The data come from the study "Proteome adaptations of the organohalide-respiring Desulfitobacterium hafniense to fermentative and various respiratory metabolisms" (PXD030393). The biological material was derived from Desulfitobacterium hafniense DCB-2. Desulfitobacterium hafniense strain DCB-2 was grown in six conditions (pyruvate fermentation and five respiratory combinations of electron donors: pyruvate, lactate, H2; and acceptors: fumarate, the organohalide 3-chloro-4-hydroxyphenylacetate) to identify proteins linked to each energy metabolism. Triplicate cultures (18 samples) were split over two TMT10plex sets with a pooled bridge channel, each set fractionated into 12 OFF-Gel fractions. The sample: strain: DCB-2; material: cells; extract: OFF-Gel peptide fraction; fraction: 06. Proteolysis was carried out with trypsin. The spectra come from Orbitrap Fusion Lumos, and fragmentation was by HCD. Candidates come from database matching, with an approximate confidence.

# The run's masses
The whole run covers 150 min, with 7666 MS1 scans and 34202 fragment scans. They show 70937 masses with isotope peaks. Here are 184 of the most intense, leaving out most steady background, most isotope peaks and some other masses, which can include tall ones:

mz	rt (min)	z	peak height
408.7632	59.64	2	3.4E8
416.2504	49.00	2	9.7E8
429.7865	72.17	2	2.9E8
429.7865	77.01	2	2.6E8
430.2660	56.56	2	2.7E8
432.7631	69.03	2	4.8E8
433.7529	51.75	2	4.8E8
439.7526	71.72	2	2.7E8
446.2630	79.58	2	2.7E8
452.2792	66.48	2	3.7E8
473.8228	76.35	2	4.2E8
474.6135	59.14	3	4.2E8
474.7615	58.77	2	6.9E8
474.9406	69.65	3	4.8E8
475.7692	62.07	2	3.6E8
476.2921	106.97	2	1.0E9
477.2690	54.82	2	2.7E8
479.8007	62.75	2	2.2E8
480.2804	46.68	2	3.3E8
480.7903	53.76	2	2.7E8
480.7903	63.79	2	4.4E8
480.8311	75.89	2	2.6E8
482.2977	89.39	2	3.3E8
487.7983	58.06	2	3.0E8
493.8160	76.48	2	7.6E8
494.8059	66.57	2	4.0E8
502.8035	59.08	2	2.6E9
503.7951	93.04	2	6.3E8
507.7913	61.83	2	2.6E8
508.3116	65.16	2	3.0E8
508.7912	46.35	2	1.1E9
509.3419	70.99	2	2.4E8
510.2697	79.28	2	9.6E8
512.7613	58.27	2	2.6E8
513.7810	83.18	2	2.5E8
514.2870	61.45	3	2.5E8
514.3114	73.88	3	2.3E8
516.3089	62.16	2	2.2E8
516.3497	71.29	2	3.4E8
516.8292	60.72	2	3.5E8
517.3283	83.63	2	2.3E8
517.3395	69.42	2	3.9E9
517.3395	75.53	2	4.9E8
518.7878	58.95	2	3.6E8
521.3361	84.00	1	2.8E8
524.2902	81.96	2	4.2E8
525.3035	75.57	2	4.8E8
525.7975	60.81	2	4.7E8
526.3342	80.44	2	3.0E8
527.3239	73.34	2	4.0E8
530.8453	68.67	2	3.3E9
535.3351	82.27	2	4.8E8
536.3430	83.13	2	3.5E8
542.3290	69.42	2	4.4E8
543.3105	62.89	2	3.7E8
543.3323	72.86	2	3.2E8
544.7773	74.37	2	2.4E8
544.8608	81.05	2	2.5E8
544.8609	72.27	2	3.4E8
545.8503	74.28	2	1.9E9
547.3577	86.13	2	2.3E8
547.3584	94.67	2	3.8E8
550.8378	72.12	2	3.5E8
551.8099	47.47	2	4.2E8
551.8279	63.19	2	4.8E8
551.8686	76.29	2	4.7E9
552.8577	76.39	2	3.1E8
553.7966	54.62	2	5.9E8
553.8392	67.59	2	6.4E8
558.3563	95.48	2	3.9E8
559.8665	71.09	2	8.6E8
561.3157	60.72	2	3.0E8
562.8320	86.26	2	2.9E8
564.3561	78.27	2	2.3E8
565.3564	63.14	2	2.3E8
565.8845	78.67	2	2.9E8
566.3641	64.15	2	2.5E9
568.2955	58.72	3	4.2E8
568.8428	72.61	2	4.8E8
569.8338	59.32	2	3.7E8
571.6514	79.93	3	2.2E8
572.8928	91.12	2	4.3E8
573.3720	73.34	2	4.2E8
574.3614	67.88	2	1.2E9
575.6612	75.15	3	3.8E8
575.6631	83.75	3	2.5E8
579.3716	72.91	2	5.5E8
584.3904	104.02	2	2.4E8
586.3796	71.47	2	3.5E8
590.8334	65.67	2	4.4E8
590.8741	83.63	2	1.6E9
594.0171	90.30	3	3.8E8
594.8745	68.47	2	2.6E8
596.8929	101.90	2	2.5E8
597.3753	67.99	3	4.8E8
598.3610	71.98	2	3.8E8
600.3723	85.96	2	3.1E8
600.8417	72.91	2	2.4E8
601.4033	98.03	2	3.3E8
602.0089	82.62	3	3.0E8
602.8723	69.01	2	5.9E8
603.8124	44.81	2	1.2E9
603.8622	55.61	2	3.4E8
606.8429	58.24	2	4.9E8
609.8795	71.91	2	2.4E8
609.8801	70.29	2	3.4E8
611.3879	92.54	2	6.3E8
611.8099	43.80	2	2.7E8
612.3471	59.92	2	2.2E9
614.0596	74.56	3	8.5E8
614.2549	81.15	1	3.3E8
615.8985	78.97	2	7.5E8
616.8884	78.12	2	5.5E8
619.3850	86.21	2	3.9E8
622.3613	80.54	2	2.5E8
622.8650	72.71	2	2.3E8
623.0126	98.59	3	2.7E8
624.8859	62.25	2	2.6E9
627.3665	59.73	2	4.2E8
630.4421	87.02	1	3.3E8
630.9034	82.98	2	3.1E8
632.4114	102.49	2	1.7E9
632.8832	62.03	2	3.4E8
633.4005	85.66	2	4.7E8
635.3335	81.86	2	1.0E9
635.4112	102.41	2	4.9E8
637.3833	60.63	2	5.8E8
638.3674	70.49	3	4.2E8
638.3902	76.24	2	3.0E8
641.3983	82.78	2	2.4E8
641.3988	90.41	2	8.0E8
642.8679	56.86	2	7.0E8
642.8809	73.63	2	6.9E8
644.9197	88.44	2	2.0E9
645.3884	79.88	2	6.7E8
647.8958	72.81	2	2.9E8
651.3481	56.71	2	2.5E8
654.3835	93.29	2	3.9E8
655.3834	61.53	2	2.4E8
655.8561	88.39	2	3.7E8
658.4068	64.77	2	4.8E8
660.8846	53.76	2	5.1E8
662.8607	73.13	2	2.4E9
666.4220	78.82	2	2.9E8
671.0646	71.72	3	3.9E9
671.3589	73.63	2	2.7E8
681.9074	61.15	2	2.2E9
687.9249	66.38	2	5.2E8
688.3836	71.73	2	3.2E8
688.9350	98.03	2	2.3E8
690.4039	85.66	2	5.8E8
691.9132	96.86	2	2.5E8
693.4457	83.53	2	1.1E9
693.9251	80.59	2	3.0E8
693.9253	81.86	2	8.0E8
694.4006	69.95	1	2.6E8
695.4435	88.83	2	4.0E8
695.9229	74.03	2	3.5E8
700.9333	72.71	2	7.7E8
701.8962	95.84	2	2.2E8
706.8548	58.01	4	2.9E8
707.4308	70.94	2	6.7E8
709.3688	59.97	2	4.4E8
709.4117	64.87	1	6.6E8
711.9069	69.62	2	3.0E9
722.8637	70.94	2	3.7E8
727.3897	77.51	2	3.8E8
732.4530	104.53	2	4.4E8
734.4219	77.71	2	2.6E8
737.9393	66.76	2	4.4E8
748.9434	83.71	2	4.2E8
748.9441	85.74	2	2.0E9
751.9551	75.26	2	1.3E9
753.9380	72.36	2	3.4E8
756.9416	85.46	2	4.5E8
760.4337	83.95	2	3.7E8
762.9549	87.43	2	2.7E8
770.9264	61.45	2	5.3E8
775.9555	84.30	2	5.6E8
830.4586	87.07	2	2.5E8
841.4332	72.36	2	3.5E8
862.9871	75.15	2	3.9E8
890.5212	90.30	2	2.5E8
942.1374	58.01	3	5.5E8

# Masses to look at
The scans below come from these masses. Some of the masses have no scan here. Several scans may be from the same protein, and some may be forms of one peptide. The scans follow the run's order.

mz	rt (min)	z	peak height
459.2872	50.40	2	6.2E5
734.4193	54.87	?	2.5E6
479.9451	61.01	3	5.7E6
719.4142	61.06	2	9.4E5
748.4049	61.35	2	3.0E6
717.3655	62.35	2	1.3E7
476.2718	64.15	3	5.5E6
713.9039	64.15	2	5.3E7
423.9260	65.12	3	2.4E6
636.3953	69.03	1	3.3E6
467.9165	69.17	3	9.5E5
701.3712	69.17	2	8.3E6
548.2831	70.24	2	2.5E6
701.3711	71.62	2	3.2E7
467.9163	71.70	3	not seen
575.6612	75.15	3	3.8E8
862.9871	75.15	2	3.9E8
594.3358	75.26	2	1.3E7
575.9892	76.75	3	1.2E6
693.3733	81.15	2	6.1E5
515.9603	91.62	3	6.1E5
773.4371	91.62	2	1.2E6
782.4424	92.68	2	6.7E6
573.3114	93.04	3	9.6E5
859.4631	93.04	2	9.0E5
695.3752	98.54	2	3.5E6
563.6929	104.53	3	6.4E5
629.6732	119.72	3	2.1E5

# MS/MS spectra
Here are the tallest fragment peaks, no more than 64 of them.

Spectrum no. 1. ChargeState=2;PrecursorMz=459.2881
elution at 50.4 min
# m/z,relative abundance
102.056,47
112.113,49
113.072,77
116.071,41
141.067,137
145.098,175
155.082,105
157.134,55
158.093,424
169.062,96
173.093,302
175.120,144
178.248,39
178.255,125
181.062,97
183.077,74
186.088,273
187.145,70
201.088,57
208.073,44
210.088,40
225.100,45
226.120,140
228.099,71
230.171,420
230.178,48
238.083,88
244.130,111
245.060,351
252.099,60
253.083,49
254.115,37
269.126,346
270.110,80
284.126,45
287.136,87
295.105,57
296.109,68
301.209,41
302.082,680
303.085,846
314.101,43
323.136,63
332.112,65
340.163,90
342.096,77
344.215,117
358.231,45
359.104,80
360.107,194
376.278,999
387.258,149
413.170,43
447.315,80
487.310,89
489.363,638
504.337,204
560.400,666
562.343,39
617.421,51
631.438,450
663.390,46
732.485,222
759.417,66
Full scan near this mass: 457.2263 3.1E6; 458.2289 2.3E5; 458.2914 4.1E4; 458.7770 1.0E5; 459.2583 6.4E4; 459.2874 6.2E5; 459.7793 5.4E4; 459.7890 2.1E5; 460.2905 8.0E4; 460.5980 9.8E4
Call: NATAAIK[+229.1629]
Certainty: confident, 99%
Peak annotations:
int(AT-CO): 145.098
int(AT-H2O): 155.082
a(2): 158.093
b(2)-NH3: 169.062
int(AT): 173.093
b(2): 186.088
int(ATA-H2O): 226.120
intact tag: 230.171
int(ATA): 244.130
b(3)-H2O: 269.126
b(3)-NH3: 270.110
b(3): 287.136
b(4)-H2O: 340.163
y(5)-NH3²⁺: 358.231
y(1): 376.278
y(2): 489.363
y(3): 560.400
y(4): 631.438
y(5): 732.485

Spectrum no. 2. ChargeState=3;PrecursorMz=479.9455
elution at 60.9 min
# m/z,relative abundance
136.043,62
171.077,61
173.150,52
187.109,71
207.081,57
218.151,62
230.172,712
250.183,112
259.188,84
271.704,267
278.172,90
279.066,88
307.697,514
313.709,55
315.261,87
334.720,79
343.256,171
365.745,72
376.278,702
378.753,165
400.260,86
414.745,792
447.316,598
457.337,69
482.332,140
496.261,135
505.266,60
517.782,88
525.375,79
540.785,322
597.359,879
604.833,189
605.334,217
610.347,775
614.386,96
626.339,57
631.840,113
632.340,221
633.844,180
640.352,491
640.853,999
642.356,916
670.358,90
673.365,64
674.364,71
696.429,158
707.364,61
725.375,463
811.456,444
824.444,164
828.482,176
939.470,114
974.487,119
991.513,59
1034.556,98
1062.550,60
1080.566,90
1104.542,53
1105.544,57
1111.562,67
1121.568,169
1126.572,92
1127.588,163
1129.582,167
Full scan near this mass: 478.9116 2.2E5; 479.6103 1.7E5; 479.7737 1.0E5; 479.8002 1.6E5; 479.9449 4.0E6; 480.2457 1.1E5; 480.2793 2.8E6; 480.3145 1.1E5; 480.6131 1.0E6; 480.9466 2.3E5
Call: [+229.1629]-IRDVDM[+31.9898]AK[+229.1629]
Certainty: probable, 90%
Peak annotations:
intact tag: 230.172
b(2)²⁺: 250.183
int(DM[+31.9898]): 279.066
b(3)²⁺: 307.697
a(1): 315.261
b(1): 343.256
y(1): 376.278
b(5)²⁺: 414.745
y(2): 447.316
b(2)-NH3: 482.332
b(6)²⁺: 496.261
b(3)-NH3: 597.359
y(3): 610.347
b(3): 614.386
b(4)-NH3: 696.429
y(4)-H2O: 707.364
y(4): 725.375
b(5)-NH3: 811.456
y(5): 824.444
b(5): 828.482
y(6): 939.470
b(6)-NH3: 974.487
b(6): 991.513
a(7): 1034.556
b(7): 1062.550

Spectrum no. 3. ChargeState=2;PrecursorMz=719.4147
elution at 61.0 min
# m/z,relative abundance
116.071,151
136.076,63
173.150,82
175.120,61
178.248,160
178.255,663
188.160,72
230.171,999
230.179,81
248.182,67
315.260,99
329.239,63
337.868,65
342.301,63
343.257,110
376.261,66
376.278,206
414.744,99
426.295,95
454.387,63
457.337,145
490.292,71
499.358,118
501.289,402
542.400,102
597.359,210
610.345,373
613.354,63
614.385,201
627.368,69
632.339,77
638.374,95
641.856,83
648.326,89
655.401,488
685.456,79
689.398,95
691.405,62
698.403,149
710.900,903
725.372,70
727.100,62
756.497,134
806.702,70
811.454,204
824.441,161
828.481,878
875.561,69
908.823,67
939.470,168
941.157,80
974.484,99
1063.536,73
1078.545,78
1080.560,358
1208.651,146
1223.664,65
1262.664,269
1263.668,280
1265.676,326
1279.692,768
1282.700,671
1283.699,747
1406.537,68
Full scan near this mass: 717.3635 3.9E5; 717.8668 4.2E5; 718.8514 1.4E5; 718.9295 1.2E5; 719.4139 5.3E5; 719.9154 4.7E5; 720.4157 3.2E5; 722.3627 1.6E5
The same neutral mass as scan 2, in a different charge state and at about the same time. Shared peaks include scan 2's b(3), b(5), b(5)²⁺, y(1), y(3), y(4), y(5) and y(6).
Call: [+229.1629]-IRDVDM[+31.9898]AK[+229.1629]
Certainty: probable, 90%
Peak annotations:
intact tag: 230.171
a(1): 315.260
b(1): 343.257
y(1): 376.278
b(5)²⁺: 414.744
b(2): 499.358
b(3)-NH3: 597.359
y(3): 610.345
b(3): 614.385
precursor-NH3²⁺: 710.900
y(4): 725.372
b(5)-NH3: 811.454
y(5): 824.441
b(5): 828.481
y(6): 939.470
b(6)-NH3: 974.484
y(7)-NH3: 1078.545

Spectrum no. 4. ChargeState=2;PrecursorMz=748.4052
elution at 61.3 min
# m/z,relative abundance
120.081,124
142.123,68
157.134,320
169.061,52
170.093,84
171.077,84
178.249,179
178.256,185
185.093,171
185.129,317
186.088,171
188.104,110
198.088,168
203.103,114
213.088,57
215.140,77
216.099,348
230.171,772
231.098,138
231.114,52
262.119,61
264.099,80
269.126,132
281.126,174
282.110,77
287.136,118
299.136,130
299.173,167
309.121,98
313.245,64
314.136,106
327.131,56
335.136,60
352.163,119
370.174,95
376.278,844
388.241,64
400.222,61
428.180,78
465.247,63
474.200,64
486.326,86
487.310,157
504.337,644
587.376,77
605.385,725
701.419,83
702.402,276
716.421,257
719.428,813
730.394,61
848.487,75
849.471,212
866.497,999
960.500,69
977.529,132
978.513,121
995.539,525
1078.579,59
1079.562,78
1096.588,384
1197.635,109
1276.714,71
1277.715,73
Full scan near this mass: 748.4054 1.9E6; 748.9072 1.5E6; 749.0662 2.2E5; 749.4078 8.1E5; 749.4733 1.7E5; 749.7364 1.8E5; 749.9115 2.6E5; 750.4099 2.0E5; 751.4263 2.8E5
Call: IANTTEFNTQK[+229.1629]
Certainty: confident, 99%
Peak annotations:
imm. F: 120.081
a(2): 157.134
int(TT-H2O): 185.093
b(2): 185.129
int(AN): 186.088
int(NT-CO): 188.104
int(NT-H2O): 198.088
int(TT): 203.103
int(TE-H2O): 213.088
int(NT): 216.099
intact tag: 230.171
int(TE): 231.098
int(FN): 262.119
int(ANT-H2O): 269.126
int(ANT): 287.136
b(3): 299.173
y(1): 376.278
b(4): 400.222
y(2)-H2O: 486.326
y(2)-NH3: 487.310
y(2): 504.337
y(3)-H2O: 587.376
y(3): 605.385
y(4)-H2O: 701.419
y(4)-NH3: 702.402
y(4): 719.428
y(5)-H2O: 848.487
y(5)-NH3: 849.471
y(5): 866.497
y(6)-H2O: 977.529
y(6)-NH3: 978.513
y(6): 995.539
y(7)-H2O: 1078.579
y(7)-NH3: 1079.562
y(7): 1096.588
y(8): 1197.635

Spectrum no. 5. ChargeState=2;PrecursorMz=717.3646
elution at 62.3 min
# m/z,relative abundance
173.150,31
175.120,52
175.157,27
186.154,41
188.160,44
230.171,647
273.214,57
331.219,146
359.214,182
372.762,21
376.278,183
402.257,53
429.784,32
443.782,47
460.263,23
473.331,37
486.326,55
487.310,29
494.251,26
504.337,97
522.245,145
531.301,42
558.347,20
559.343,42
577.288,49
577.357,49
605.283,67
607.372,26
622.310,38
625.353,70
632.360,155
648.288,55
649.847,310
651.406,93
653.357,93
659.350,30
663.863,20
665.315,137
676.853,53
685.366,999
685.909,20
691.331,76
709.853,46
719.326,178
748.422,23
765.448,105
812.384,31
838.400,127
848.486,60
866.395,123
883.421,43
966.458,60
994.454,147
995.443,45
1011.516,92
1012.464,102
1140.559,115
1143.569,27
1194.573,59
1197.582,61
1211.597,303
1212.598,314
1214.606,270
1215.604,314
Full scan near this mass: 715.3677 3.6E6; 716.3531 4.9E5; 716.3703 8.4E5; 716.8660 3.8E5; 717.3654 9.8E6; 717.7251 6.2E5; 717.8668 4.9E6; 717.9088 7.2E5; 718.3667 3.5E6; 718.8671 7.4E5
Call: [+229.1629]-EM[+31.9898]M[+15.9949]NFQK[+229.1629]
Certainty: possible, 40%
Peak annotations:
intact tag: 230.171
a(1): 331.219
b(1): 359.214
y(1): 376.278
y(2)-H2O: 486.326
y(2)-NH3: 487.310
a(2): 494.251
y(2): 504.337
b(2): 522.245
b(3)-CH4SO: 605.283
y(3): 651.406
precursor-CH4SO²⁺: 685.366
b(4)-CH4SO: 719.326
y(4)-NH3: 748.422
y(4): 765.448
y(5)-CH4SO: 848.486
b(5)-CH4SO: 866.395
b(6)-CH4SO: 994.454
y(6)-CH4SO: 1011.516

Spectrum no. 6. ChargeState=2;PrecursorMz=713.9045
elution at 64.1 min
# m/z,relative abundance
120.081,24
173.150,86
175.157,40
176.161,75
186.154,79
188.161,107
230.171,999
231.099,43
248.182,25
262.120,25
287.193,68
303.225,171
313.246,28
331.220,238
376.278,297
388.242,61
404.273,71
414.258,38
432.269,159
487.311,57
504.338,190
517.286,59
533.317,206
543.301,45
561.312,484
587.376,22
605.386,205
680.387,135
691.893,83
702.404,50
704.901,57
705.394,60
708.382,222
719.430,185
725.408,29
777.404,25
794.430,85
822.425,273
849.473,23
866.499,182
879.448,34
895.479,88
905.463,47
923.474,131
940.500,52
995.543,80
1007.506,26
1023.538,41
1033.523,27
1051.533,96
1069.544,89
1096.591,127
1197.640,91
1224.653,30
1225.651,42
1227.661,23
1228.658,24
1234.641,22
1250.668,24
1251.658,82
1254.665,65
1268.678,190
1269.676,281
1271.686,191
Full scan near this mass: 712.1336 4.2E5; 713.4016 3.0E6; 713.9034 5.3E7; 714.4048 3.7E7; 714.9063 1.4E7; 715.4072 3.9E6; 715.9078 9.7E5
Compared with scan 4, the neutral mass is about 69.00 Da lighter. Recurring here: that scan's y(1), y(2), y(3), y(4), y(5), y(6) and y(7). Shifted by that mass: that scan's b(4) to 331.220 (b(1) here).
Call: [+229.1629]-TTEFNTQK[+229.1629]
Certainty: confident, 99%
Peak annotations:
imm. F: 120.081
intact tag: 230.171
int(TE): 231.099
int(FN): 262.120
a(1): 303.225
b(1): 331.220
y(1): 376.278
a(2): 404.273
b(2)-H2O: 414.258
b(2): 432.269
y(2)-NH3: 487.311
y(2): 504.338
a(3): 533.317
b(3)-H2O: 543.301
b(3): 561.312
y(3)-H2O: 587.376
y(3): 605.386
a(4): 680.387
y(4)-NH3: 702.404
precursor-H2O²⁺: 704.901
precursor-NH3²⁺: 705.394
b(4): 708.382
y(4): 719.430
a(5): 794.430
b(5): 822.425
y(5)-NH3: 849.473
y(5): 866.499
a(6): 895.479
b(6)-H2O: 905.463
b(6): 923.474
y(6): 995.543
a(7): 1023.538
b(7)-H2O: 1033.523
b(7): 1051.533
y(7): 1096.591

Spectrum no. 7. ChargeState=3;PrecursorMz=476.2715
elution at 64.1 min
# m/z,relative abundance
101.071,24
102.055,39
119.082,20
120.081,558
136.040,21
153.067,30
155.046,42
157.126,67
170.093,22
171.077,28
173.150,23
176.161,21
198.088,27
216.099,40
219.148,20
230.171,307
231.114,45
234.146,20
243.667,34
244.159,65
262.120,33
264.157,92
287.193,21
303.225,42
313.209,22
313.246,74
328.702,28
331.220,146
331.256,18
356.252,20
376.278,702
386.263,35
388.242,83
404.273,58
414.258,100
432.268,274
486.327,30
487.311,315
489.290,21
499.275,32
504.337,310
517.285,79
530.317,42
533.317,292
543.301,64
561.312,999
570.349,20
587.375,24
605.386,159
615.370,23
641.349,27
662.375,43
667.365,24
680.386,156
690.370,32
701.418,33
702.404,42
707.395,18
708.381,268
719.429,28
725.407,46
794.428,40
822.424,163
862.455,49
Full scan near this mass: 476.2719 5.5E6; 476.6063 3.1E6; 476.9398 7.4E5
Same neutral mass as scan 6, at another charge and at about the same time. Shared peaks include scan 6's b(2), b(3), b(4), b(5), y(1), y(2), y(3) and y(4).
Call: [+229.1629]-TTEFNTQK[+229.1629]
Certainty: confident, 99%
Peak annotations:
imm. Q: 101.071
imm. E: 102.055
imm. F: 120.081
int(NT-H2O): 198.088
int(NT): 216.099
intact tag: 230.171
y(2)-NH3²⁺: 244.159
int(FN): 262.120
a(1): 303.225
b(1): 331.220
y(1): 376.278
a(2): 404.273
b(2)-H2O: 414.258
b(2): 432.268
y(2)-H2O: 486.327
y(2)-NH3: 487.311
y(2): 504.337
a(3): 533.317
b(3)-H2O: 543.301
b(3): 561.312
y(3)-H2O: 587.375
y(3): 605.386
a(4): 680.386
b(4)-H2O: 690.370
y(4)-H2O: 701.418
y(4)-NH3: 702.404
b(4): 708.381
y(4): 719.429
a(5): 794.428
b(5): 822.424

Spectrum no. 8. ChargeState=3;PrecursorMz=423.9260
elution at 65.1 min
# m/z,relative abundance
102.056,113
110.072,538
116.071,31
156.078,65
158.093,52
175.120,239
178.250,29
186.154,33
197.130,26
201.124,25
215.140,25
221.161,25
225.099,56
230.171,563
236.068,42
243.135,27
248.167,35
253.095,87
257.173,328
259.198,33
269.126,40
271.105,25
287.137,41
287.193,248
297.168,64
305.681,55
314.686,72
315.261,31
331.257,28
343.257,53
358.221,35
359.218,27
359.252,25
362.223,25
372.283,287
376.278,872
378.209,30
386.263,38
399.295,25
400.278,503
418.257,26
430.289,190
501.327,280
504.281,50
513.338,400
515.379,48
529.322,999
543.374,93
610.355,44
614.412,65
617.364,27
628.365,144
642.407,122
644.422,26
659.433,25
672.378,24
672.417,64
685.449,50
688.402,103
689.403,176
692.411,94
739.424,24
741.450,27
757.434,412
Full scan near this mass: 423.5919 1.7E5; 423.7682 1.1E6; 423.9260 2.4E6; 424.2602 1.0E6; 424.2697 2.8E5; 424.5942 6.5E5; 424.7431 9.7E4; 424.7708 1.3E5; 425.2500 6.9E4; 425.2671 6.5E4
Call: [+229.1629]-GIEIDHK[+229.1629]
Certainty: confident, 99%
Peak annotations:
imm. E: 102.056
imm. H: 110.072
int(IE-CO): 215.140
int(DH-CO): 225.099
intact tag: 230.171
int(IE): 243.135
int(DH): 253.095
y(2)²⁺: 257.173
a(1): 259.198
b(1): 287.193
y(3)-H2O²⁺: 305.681
y(3)²⁺: 314.686
y(1)-NH3: 359.252
y(4)-H2O²⁺: 362.223
a(2): 372.283
y(1): 376.278
b(2): 400.278
a(3): 501.327
y(2): 513.338
b(3): 529.322
y(3)-H2O: 610.355
a(4): 614.412
y(3): 628.365
b(4): 642.407
b(5)-H2O: 739.424
y(4): 741.450
b(5): 757.434

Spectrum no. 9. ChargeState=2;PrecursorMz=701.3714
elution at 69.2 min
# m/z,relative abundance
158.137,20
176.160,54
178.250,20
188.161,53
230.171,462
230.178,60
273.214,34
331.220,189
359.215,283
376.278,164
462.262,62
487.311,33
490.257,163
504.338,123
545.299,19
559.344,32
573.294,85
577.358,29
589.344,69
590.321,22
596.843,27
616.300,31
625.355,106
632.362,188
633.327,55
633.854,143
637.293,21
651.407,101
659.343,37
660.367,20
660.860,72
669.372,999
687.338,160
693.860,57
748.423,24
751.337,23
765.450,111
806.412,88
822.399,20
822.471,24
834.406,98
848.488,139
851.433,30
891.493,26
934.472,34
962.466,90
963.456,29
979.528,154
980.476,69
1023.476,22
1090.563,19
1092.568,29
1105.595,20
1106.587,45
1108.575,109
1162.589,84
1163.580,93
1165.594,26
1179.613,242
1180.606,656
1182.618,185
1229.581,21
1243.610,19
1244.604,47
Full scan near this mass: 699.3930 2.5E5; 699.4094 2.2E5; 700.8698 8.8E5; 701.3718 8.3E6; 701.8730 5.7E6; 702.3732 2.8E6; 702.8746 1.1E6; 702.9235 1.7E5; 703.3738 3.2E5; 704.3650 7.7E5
Call: [+229.1629]-EMM[+15.9949]NFQK[+229.1629]
Certainty: confident, 99%
Peak annotations:
intact tag: 230.171
a(1): 331.220
b(1): 359.215
y(1): 376.278
a(2): 462.262
y(2)-NH3: 487.311
b(2): 490.257
y(2): 504.338
b(3)-CH4SO: 573.294
b(3): 637.293
y(3): 651.407
precursor-CH4SO²⁺: 669.372
b(4)-CH4SO: 687.338
y(4)-NH3: 748.423
b(4): 751.337
y(4): 765.450
b(5)-CH4SO: 834.406
y(5)-CH4SO: 848.488
b(6)-CH4SO: 962.466
y(6)-CH4SO: 979.528

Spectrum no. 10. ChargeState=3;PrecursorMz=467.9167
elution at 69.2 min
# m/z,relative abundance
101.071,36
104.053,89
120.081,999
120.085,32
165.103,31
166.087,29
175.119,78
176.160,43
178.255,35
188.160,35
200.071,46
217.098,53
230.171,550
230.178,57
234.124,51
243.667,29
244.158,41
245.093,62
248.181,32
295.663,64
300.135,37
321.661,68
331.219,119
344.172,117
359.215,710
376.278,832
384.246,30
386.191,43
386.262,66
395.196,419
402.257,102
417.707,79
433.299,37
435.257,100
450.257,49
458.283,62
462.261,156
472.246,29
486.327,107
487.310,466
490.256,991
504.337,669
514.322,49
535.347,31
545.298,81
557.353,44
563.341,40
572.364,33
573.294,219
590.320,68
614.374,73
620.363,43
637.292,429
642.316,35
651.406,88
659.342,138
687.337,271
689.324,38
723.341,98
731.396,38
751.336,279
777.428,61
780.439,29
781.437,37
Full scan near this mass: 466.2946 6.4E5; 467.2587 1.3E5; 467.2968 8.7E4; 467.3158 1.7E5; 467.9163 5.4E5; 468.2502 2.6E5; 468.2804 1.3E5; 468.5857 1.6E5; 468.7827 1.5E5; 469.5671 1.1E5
Same neutral mass as scan 9, at another charge and at about the same time. Shared peaks include that scan's b(1), b(2), b(3), b(4), y(1), y(2) and y(3).
Call: [+229.1629]-EMM[+15.9949]NFQK[+229.1629]
Certainty: confident, 99%
Peak annotations:
imm. Q: 101.071
imm. M: 104.053
imm. F: 120.081
intact tag: 230.171
y(2)-NH3²⁺: 244.158
a(1): 331.219
b(1): 359.215
y(1): 376.278
a(2): 462.261
b(2)-H2O: 472.246
y(2)-H2O: 486.327
y(2)-NH3: 487.310
b(2): 490.256
y(2): 504.337
b(3)-CH4SO: 573.294
b(3): 637.292
y(3): 651.406
b(4)-CH4SO: 687.337
a(4): 723.341
b(4): 751.336

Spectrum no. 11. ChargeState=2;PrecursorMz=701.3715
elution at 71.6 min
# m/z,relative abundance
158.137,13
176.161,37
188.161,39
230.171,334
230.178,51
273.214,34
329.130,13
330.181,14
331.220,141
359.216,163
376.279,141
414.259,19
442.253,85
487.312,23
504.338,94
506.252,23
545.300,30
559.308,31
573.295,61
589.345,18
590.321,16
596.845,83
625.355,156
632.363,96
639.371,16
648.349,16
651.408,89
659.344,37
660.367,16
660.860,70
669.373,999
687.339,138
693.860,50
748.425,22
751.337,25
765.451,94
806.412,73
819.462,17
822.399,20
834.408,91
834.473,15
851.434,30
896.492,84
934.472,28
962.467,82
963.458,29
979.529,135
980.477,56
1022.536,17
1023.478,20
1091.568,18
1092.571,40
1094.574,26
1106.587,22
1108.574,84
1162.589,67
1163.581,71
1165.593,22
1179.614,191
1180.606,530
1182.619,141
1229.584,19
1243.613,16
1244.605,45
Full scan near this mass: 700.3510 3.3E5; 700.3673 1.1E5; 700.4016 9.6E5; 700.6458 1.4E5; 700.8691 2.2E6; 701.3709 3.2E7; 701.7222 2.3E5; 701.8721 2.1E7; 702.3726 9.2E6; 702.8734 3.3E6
The same neutral mass as scan 10, at another charge, but 2 min later. A modification may sit on another residue here, which would move the fragments between the two sites. Recurring here: scan 10's b(1), b(4), y(1), y(2) and y(3).
Call: [+229.1629]-EM[+15.9949]MNFQK[+229.1629]
Certainty: confident, 99%
Peak annotations:
intact tag: 230.171
a(1): 331.220
b(1): 359.216
y(1): 376.279
b(2)-CH4SO: 442.253
y(2)-NH3: 487.312
y(2): 504.338
b(2): 506.252
b(3)-CH4SO: 573.295
y(3): 651.408
precursor-CH4SO²⁺: 669.373
b(4)-CH4SO: 687.339
y(4)-NH3: 748.425
b(4): 751.337
y(4): 765.451
b(5)-CH4SO: 834.408
y(5): 896.492
b(6)-CH4SO: 962.467
y(6)-CH4SO: 979.529

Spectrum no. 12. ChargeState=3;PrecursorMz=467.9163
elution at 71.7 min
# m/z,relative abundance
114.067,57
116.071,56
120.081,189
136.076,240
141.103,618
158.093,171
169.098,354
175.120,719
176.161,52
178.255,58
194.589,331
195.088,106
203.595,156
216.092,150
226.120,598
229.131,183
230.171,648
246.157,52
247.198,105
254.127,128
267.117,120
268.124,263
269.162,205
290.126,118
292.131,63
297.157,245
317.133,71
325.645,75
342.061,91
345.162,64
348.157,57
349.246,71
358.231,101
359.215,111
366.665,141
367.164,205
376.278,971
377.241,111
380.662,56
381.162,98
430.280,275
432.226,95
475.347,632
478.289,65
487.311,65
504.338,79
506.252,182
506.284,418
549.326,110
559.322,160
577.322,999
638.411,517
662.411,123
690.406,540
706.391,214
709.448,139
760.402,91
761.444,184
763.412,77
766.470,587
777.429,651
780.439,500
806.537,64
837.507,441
The same neutral mass as scan 9, in a different charge state, but 3 min later. A modification may sit on another residue here, which would move the fragments between the two sites. The peaks in common include scan 9's b(1), y(1) and y(2).
Call: [+229.1629]-EM[+15.9949]MNFQK[+229.1629]
Certainty: probable, 85%
Peak annotations:
imm. F: 120.081
intact tag: 230.171
b(1): 359.215
y(1): 376.278
y(2)-NH3: 487.311
y(2): 504.338
b(2): 506.252

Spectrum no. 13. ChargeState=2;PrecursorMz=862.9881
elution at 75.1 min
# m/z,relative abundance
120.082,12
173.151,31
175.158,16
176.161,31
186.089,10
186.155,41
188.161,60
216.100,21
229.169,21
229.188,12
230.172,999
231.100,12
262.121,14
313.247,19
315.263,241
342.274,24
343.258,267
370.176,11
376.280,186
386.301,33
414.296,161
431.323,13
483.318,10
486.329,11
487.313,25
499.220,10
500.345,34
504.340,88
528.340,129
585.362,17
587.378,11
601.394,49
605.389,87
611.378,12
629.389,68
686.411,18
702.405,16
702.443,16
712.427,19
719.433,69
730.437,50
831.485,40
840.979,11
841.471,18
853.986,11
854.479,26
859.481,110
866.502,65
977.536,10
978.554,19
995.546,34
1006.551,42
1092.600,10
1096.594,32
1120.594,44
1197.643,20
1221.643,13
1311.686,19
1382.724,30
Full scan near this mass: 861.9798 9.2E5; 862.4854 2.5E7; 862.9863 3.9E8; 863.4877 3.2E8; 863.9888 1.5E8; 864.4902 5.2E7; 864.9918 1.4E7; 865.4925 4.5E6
Relative to scan 4, the neutral mass is about 229.17 Da heavier. Recurring here: scan 4's y(1), y(2), y(3), y(4), y(5), y(6), y(7) and y(8). Shifted by that mass: that scan's b(2) to 414.296, b(3) to 528.340, b(4) to 629.389.
Call: [+229.1629]-IANTTEFNTQK[+229.1629]
Certainty: confident, 99%
Peak annotations:
imm. F: 120.082
int(AN): 186.089
int(NT): 216.100
intact tag: 230.172
int(TE): 231.100
int(FN): 262.121
a(1): 315.263
b(1): 343.258
y(1): 376.280
a(2): 386.301
b(2): 414.296
y(2)-H2O: 486.329
y(2)-NH3: 487.313
a(3): 500.345
y(2): 504.340
b(3): 528.340
y(3)-H2O: 587.378
a(4): 601.394
y(3): 605.389
b(4)-H2O: 611.378
b(4): 629.389
y(4)-NH3: 702.405
a(5): 702.443
b(5)-H2O: 712.427
y(4): 719.433
b(5): 730.437
a(6): 831.485
b(6)-H2O: 841.471
precursor-H2O²⁺: 853.986
precursor-NH3²⁺: 854.479
b(6): 859.481
y(5): 866.502
y(6)-H2O: 977.536
a(7): 978.554
y(6): 995.546
b(7): 1006.551
a(8): 1092.600
y(7): 1096.594
b(8): 1120.594
y(8): 1197.643
b(9): 1221.643
y(9): 1311.686
y(10): 1382.724

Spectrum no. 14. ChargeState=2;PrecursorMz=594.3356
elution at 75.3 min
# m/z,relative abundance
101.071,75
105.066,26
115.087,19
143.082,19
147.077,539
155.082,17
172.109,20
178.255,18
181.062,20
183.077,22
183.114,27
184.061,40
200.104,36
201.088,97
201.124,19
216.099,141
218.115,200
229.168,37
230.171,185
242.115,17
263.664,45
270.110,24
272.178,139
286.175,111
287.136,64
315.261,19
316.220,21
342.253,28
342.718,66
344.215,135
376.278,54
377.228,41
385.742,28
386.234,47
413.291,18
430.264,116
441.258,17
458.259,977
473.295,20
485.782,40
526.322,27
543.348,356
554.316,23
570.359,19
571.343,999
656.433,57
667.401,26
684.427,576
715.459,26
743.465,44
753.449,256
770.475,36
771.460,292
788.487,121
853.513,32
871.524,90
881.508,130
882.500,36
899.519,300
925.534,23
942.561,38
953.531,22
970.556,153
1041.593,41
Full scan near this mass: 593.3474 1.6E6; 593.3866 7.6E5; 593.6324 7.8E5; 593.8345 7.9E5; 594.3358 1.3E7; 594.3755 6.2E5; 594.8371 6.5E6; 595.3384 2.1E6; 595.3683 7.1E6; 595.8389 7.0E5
Call: [+229.1629]-NNILSQAAQ
Certainty: confident, 99%
Peak annotations:
imm. Q: 101.071
int(AA-CO): 115.087
int(AA): 143.082
y(1): 147.077
int(LS-H2O): 183.114
y(2)-H2O: 200.104
y(2)-NH3: 201.088
int(LS): 201.124
int(SQ): 216.099
y(2): 218.115
intact tag: 230.171
int(SQA): 287.136
a(1): 316.220
b(1): 344.215
a(2): 430.264
b(2): 458.259
a(3): 543.348
b(3)-NH3: 554.316
b(3): 571.343
a(4): 656.433
b(4)-NH3: 667.401
b(4): 684.427
a(5): 743.465
b(5)-H2O: 753.449
b(5): 771.460
a(6): 871.524
b(6)-H2O: 881.508
b(6)-NH3: 882.500
b(6): 899.519
a(7): 942.561
b(7)-NH3: 953.531
b(7): 970.556
b(8): 1041.593

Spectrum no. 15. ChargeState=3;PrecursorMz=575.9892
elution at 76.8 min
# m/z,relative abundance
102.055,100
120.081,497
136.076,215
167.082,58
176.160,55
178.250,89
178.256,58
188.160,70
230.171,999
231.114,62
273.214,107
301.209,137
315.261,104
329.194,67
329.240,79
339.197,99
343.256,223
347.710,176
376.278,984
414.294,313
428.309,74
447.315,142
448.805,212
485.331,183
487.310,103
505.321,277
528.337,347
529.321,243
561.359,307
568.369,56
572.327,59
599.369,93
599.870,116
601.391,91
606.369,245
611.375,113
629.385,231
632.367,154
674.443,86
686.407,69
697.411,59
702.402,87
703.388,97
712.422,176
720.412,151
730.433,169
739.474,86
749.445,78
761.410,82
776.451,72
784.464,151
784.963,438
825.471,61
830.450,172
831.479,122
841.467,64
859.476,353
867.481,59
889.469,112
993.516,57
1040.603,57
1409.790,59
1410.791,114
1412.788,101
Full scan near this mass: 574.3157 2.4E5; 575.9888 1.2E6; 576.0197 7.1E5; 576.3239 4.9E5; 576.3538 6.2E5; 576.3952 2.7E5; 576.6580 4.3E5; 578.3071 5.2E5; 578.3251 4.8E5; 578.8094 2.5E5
Against scan 13, this peptide measures about 0.98 Da heavier. The peaks in common include that scan's b(1), b(2), b(3), b(4), b(5), b(6) and y(1). Shifted by that mass: that scan's y(2) to 505.321, y(3) to 606.369, y(4) to 720.412, y(5) to 867.481.
Call: [+229.1629]-IANTTEFNTQ[+0.9840]K[+229.1629]
Certainty: confident, 99%
Peak annotations:
imm. E: 102.055
imm. F: 120.081
intact tag: 230.171
a(1): 315.261
b(1): 343.256
y(1): 376.278
b(2): 414.294
y(2)-H2O: 487.310
y(2): 505.321
b(3): 528.337
a(4): 601.391
y(3): 606.369
b(4)-H2O: 611.375
b(4): 629.385
y(4)-H2O: 702.402
y(4)-NH3: 703.388
b(5)-H2O: 712.422
y(4): 720.412
b(5): 730.433
a(6): 831.479
b(6)-H2O: 841.467
b(6): 859.476
y(5): 867.481

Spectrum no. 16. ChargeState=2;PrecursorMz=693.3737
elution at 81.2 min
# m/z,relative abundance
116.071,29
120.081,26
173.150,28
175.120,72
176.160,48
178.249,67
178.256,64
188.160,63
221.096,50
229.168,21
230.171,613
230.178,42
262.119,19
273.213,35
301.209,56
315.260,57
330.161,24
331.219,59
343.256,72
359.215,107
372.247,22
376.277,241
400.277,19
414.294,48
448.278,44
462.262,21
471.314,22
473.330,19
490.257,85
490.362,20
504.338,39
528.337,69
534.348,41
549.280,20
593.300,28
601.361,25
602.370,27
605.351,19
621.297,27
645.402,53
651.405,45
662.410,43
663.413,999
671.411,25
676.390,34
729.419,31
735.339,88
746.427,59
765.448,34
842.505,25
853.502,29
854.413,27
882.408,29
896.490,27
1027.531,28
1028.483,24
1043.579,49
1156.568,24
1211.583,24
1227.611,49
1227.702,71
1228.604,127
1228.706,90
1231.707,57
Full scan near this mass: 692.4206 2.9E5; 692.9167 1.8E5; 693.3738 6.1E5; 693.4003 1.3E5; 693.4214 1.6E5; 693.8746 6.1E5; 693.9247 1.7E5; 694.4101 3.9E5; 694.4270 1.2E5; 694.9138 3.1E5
Against scan 12, the neutral mass is about 15.99 Da lighter. The peaks in common include scan 12's b(1), y(1) and y(2). Moved by the same mass: that scan's b(2) to 490.257.
Call: [+229.1629]-EMMNFQK[+229.1629]
Certainty: confident, 99%
Peak annotations:
imm. F: 120.081
intact tag: 230.171
a(1): 331.219
b(1): 359.215
y(1): 376.277
a(2): 462.262
b(2): 490.257
y(2): 504.338
a(3): 593.300
b(3): 621.297
y(3): 651.405
b(4): 735.339
y(4): 765.448
a(5): 854.413
b(5): 882.408
y(5): 896.490
y(6): 1027.531
Probably mixed in: [+229.1629]-LANLPDASK[+229.1629], charge 2, m/z 693.93; its peaks: b(2) 414.294, b(3) 528.337, y(3) 534.348, y(5) 746.427, b(6) 853.502

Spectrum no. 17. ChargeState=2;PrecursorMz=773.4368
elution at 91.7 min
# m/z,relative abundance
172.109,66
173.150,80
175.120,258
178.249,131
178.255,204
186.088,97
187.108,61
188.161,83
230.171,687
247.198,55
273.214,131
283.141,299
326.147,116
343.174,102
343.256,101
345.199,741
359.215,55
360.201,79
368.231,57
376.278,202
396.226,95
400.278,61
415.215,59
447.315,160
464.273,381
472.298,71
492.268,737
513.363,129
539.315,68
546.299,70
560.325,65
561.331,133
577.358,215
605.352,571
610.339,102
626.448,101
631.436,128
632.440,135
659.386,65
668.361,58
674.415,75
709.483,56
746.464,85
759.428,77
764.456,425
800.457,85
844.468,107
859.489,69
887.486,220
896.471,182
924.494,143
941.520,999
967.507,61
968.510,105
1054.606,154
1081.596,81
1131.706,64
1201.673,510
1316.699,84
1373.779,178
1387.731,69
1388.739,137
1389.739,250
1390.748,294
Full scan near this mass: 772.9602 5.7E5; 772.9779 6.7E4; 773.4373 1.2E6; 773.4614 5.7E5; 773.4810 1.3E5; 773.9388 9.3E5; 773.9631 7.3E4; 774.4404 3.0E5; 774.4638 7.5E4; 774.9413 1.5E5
Call: [+229.1629]-DFLPGQLSVGQR
Certainty: confident, 99%
Peak annotations:
y(1): 175.120
int(GQ): 186.088
int(SV): 187.108
intact tag: 230.171
int(PGQ): 283.141
y(3)-NH3: 343.174
b(1): 345.199
y(3): 360.201
int(LPGQ): 396.226
a(2): 464.273
b(2): 492.268
y(5): 546.299
a(3): 577.358
b(3): 605.352
y(6): 659.386
b(5): 759.428
y(8): 844.468
a(6): 859.489
b(6): 887.486
y(9)-NH3: 924.494
y(9): 941.520
y(10): 1054.606
y(11): 1201.673

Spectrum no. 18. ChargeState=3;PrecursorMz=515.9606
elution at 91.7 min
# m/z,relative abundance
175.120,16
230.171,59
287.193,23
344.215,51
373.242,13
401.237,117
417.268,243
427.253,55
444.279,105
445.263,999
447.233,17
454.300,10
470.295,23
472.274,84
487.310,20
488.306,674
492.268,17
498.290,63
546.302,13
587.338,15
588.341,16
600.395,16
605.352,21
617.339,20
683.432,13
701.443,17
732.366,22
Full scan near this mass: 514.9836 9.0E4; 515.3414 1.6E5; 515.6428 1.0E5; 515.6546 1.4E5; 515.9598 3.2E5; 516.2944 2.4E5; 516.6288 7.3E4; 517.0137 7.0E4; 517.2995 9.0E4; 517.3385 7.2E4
Same neutral mass as scan 17, at another charge and at about the same time. The peaks in common include scan 17's b(2), b(3), y(1) and y(5).
Call: [+229.1629]-DFLPGQLSVGQR
Certainty: probable, 90%
Peak annotations:
y(1): 175.120
intact tag: 230.171
b(2): 492.268
y(5): 546.302
b(3)-H2O: 587.338
b(3): 605.352
Probably mixed in: [+229.1629]-AVSLTIDGLSANR, charge 3, m/z 515.97; its peaks: y(4) 447.233, b(3) 487.310, b(4) 600.395, y(6) 617.339, b(5) 701.443, y(7) 732.366

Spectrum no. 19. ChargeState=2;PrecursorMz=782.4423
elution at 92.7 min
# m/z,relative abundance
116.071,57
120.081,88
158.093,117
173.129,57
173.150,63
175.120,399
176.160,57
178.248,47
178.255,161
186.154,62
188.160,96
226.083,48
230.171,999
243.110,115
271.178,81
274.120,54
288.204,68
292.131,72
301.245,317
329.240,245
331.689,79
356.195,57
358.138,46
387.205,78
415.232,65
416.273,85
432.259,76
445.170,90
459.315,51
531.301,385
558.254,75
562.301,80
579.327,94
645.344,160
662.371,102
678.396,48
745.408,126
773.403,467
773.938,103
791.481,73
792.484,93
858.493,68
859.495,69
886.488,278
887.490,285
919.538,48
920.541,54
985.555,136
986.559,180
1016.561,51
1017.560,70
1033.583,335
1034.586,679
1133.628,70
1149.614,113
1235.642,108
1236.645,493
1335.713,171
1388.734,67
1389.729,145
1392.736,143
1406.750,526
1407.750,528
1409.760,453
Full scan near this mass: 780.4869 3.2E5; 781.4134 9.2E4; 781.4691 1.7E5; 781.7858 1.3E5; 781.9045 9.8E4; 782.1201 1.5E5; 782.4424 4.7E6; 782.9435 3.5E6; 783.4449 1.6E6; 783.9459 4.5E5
Call: [+229.1629]-VSDNQLVFGSLR
Certainty: confident, 99%
Peak annotations:
imm. F: 120.081
y(1)-NH3: 158.093
y(1): 175.120
intact tag: 230.171
y(2)-NH3: 271.178
int(FGS-H2O): 274.120
y(2): 288.204
int(FGS): 292.131
a(1): 301.245
b(1): 329.240
int(NQL): 356.195
int(DNQ): 358.138
y(4)-NH3: 415.232
b(2): 416.273
y(4): 432.259
int(SDNQ): 445.170
b(3): 531.301
y(5)-NH3: 562.301
y(5): 579.327
b(4): 645.344
y(6): 678.396
a(5): 745.408
b(5): 773.403
y(7): 791.481
a(6): 858.493
a(6) isotope: 859.495
b(6): 886.488
b(6) isotope: 887.490
y(8): 919.538
y(8) isotope: 920.541
b(7): 985.555
y(9)-NH3: 1016.561
y(9): 1033.583
y(11): 1235.642

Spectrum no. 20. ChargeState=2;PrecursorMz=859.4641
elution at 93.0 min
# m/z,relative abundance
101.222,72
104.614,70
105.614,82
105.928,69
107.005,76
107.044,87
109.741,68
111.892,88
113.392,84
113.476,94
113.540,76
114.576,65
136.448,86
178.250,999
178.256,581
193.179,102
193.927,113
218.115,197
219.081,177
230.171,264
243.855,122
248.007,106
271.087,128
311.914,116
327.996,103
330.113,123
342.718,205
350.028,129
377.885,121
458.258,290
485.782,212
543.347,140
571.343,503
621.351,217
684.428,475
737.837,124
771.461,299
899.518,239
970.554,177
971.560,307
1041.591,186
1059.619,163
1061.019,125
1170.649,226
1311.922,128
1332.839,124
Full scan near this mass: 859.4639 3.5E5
Relative to scan 14, the neutral mass is about 530.26 Da heavier. Shared peaks include that scan's b(2), b(3), b(4), b(5), b(6), b(7), b(8) and y(2).
Call: [+229.1629]-NNILSQAAQAM[+15.9949]LAQ
Certainty: confident, 99%
Peak annotations:
y(2): 218.115
intact tag: 230.171
b(2): 458.258
a(3): 543.347
b(3): 571.343
b(4): 684.428
b(5): 771.461
b(6): 899.518
b(7): 970.554
b(8): 1041.591

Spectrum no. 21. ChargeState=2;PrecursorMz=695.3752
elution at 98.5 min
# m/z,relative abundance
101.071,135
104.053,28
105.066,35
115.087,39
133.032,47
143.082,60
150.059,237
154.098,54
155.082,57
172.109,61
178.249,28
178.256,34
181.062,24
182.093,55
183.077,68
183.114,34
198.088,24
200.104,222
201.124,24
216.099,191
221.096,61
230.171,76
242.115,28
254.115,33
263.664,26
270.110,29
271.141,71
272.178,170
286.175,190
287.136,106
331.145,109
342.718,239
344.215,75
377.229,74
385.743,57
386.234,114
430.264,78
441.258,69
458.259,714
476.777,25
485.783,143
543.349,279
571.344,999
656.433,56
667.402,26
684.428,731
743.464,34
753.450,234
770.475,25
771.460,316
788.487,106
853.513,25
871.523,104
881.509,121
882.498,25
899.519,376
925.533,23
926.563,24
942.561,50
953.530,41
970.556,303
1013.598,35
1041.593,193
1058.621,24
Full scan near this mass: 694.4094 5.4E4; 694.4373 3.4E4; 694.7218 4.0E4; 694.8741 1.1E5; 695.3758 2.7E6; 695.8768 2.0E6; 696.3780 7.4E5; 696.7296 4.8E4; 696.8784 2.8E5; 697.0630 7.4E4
Relative to scan 14, the neutral mass is about 202.08 Da heavier. The peaks in common include scan 14's b(1), b(2), b(3), b(4), b(5), b(6), b(7) and b(8).
Call: [+229.1629]-NNILSQAAQAM
Certainty: confident, 99%
Peak annotations:
imm. Q: 101.071
imm. M: 104.053
int(AA-CO): 115.087
int(AA): 143.082
y(1): 150.059
int(QA-CO): 172.109
int(LS-H2O): 183.114
int(SQ-H2O): 198.088
int(QA): 200.104
int(LS): 201.124
int(SQ): 216.099
y(2): 221.096
intact tag: 230.171
int(QAA): 271.141
int(SQA): 287.136
y(3)-H2O: 331.145
b(1): 344.215
a(2): 430.264
b(2): 458.259
a(3): 543.349
b(3): 571.344
a(4): 656.433
b(4)-NH3: 667.402
b(4): 684.428
a(5): 743.464
b(5)-H2O: 753.450
b(5): 771.460
a(6): 871.523
b(6)-H2O: 881.509
b(6)-NH3: 882.498
b(6): 899.519
a(7): 942.561
b(7)-NH3: 953.530
b(7): 970.556
a(8): 1013.598
b(8): 1041.593

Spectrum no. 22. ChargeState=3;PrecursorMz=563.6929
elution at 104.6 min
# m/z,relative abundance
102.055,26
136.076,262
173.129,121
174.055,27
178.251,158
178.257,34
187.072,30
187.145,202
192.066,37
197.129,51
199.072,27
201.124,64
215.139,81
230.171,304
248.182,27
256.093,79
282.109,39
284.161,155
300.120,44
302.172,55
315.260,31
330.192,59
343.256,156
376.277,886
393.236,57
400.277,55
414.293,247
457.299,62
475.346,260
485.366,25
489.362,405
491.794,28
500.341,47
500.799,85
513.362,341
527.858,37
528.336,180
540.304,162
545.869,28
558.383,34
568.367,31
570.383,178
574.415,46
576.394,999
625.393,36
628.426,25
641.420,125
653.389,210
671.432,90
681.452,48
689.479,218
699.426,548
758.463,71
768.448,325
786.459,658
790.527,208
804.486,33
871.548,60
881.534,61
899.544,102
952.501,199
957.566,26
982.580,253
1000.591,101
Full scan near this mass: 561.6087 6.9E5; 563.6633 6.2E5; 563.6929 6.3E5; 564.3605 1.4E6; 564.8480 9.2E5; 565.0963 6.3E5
Call: [+229.1629]-LAVGESITISIK[+229.1629]
Certainty: confident, 99%
Peak annotations:
imm. E: 102.055
int(SI-CO): 173.129
int(GE): 187.072
int(IT-CO): 187.145
int(IT-H2O): 197.129
int(SI): 201.124
int(IT): 215.139
intact tag: 230.171
int(SIT-H2O): 284.161
int(SIT): 302.172
a(1): 315.260
b(1): 343.256
y(1): 376.277
b(2): 414.293
a(3): 485.366
y(2): 489.362
b(3): 513.362
y(3)-H2O: 558.383
b(4): 570.383
y(3): 576.394
a(5): 671.432
y(4): 689.479
b(5): 699.426
a(6): 758.463
b(6)-H2O: 768.448
b(6): 786.459
y(5): 790.527
a(7): 871.548
b(7)-H2O: 881.534
b(7): 899.544
b(8)-H2O: 982.580
b(8): 1000.591

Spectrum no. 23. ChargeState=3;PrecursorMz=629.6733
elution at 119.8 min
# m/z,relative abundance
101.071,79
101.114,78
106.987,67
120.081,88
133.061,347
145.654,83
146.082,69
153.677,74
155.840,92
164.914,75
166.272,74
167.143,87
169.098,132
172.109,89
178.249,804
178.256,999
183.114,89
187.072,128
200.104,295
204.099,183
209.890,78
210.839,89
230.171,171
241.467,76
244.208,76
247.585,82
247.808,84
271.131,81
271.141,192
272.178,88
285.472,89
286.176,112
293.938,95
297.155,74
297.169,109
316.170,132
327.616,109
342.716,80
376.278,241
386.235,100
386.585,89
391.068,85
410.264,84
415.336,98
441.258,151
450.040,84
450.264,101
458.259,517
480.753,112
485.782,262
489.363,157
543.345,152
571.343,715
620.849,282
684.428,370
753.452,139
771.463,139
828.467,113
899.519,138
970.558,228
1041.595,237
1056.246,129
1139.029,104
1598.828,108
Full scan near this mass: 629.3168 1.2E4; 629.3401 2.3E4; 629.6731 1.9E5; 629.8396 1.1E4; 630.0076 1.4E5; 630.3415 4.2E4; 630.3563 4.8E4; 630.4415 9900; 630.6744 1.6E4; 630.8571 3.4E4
Relative to scan 21, this peptide measures about 497.26 Da heavier. Shared peaks include that scan's b(2), b(3), b(4), b(5), b(6), b(7) and b(8).
Call: [+229.1629]-NNILSQAAQAMLAQAN
Certainty: confident, 99%
Peak annotations:
imm. Q: 101.071
y(1): 133.061
y(2)-NH3: 187.072
y(2): 204.099
intact tag: 230.171
int(QAA): 271.141
int(AML): 316.170
b(2): 458.259
a(3): 543.345
b(3): 571.343
b(4): 684.428
b(5)-H2O: 753.452
b(5): 771.463
b(6): 899.519
b(7): 970.558
b(8): 1041.595

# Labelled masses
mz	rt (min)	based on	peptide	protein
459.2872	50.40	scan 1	NATAAIK[+229.1629]	Flagellin (B8FTV4)
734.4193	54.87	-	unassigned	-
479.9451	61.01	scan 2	[+229.1629]-IRDVDM[+31.9898]AK[+229.1629]	Flagellin (B8FTV4)
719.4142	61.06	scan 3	[+229.1629]-IRDVDM[+31.9898]AK[+229.1629]	Flagellin (B8FTV4)
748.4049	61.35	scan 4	IANTTEFNTQK[+229.1629]	Flagellin (B8FTV4)
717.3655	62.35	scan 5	[+229.1629]-EM[+31.9898]M[+15.9949]NFQK[+229.1629] (only a guess)	Flagellin (B8FTV4), if the peptide is right
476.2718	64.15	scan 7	[+229.1629]-TTEFNTQK[+229.1629]	Flagellin (B8FTV4)
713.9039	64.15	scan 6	[+229.1629]-TTEFNTQK[+229.1629]	Flagellin (B8FTV4)
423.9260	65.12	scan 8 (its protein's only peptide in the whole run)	[+229.1629]-GIEIDHK[+229.1629]	Uncharacterized protein (B8G204) (rests on one peptide)
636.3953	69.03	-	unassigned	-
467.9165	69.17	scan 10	[+229.1629]-EMM[+15.9949]NFQK[+229.1629]	Flagellin (B8FTV4)
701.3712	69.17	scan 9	[+229.1629]-EMM[+15.9949]NFQK[+229.1629]	Flagellin (B8FTV4)
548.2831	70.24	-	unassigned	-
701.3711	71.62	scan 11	[+229.1629]-EM[+15.9949]MNFQK[+229.1629]	Flagellin (B8FTV4)
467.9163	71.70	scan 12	[+229.1629]-EM[+15.9949]MNFQK[+229.1629]	Flagellin (B8FTV4)
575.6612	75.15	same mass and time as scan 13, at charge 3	[+229.1629]-IANTTEFNTQK[+229.1629]	Flagellin (B8FTV4)
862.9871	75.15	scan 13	[+229.1629]-IANTTEFNTQK[+229.1629]	Flagellin (B8FTV4)
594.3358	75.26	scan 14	[+229.1629]-NNILSQAAQ	Flagellin (B8FTV4)
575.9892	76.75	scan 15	[+229.1629]-IANTTEFNTQ[+0.9840]K[+229.1629]	Flagellin (B8FTV4)
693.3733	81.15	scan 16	[+229.1629]-EMMNFQK[+229.1629]	Flagellin (B8FTV4)
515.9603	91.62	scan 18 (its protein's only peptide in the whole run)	[+229.1629]-DFLPGQLSVGQR	ABC transporter related (B8FQ30) (rests on one peptide)
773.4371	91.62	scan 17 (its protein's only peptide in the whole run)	[+229.1629]-DFLPGQLSVGQR	ABC transporter related (B8FQ30) (rests on one peptide)
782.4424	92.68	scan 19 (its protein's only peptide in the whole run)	[+229.1629]-VSDNQLVFGSLR	Uncharacterized protein (B8FRG6) (rests on one peptide)
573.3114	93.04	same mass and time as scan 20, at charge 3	[+229.1629]-NNILSQAAQAM[+15.9949]LAQ	Flagellin (B8FTV4)
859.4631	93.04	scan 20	[+229.1629]-NNILSQAAQAM[+15.9949]LAQ	Flagellin (B8FTV4)
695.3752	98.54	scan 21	[+229.1629]-NNILSQAAQAM	Flagellin (B8FTV4)
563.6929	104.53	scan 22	[+229.1629]-LAVGESITISIK[+229.1629]	Flagellin (B8FTV4)
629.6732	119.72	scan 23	[+229.1629]-NNILSQAAQAMLAQAN	Flagellin (B8FTV4)

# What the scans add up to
- Scans 1, 2, 3, 4, 6, 7, 9, 10, 11, 12, 13, 14, 15, 16, 20, 21, 22 and 23: 10 peptides of Flagellin (Dhaf_4189, B8FTV4). These scans cover residues 124-134, 229-240, 294-300 and 344-374 of its 385 residues. Scan 5 may belong here too.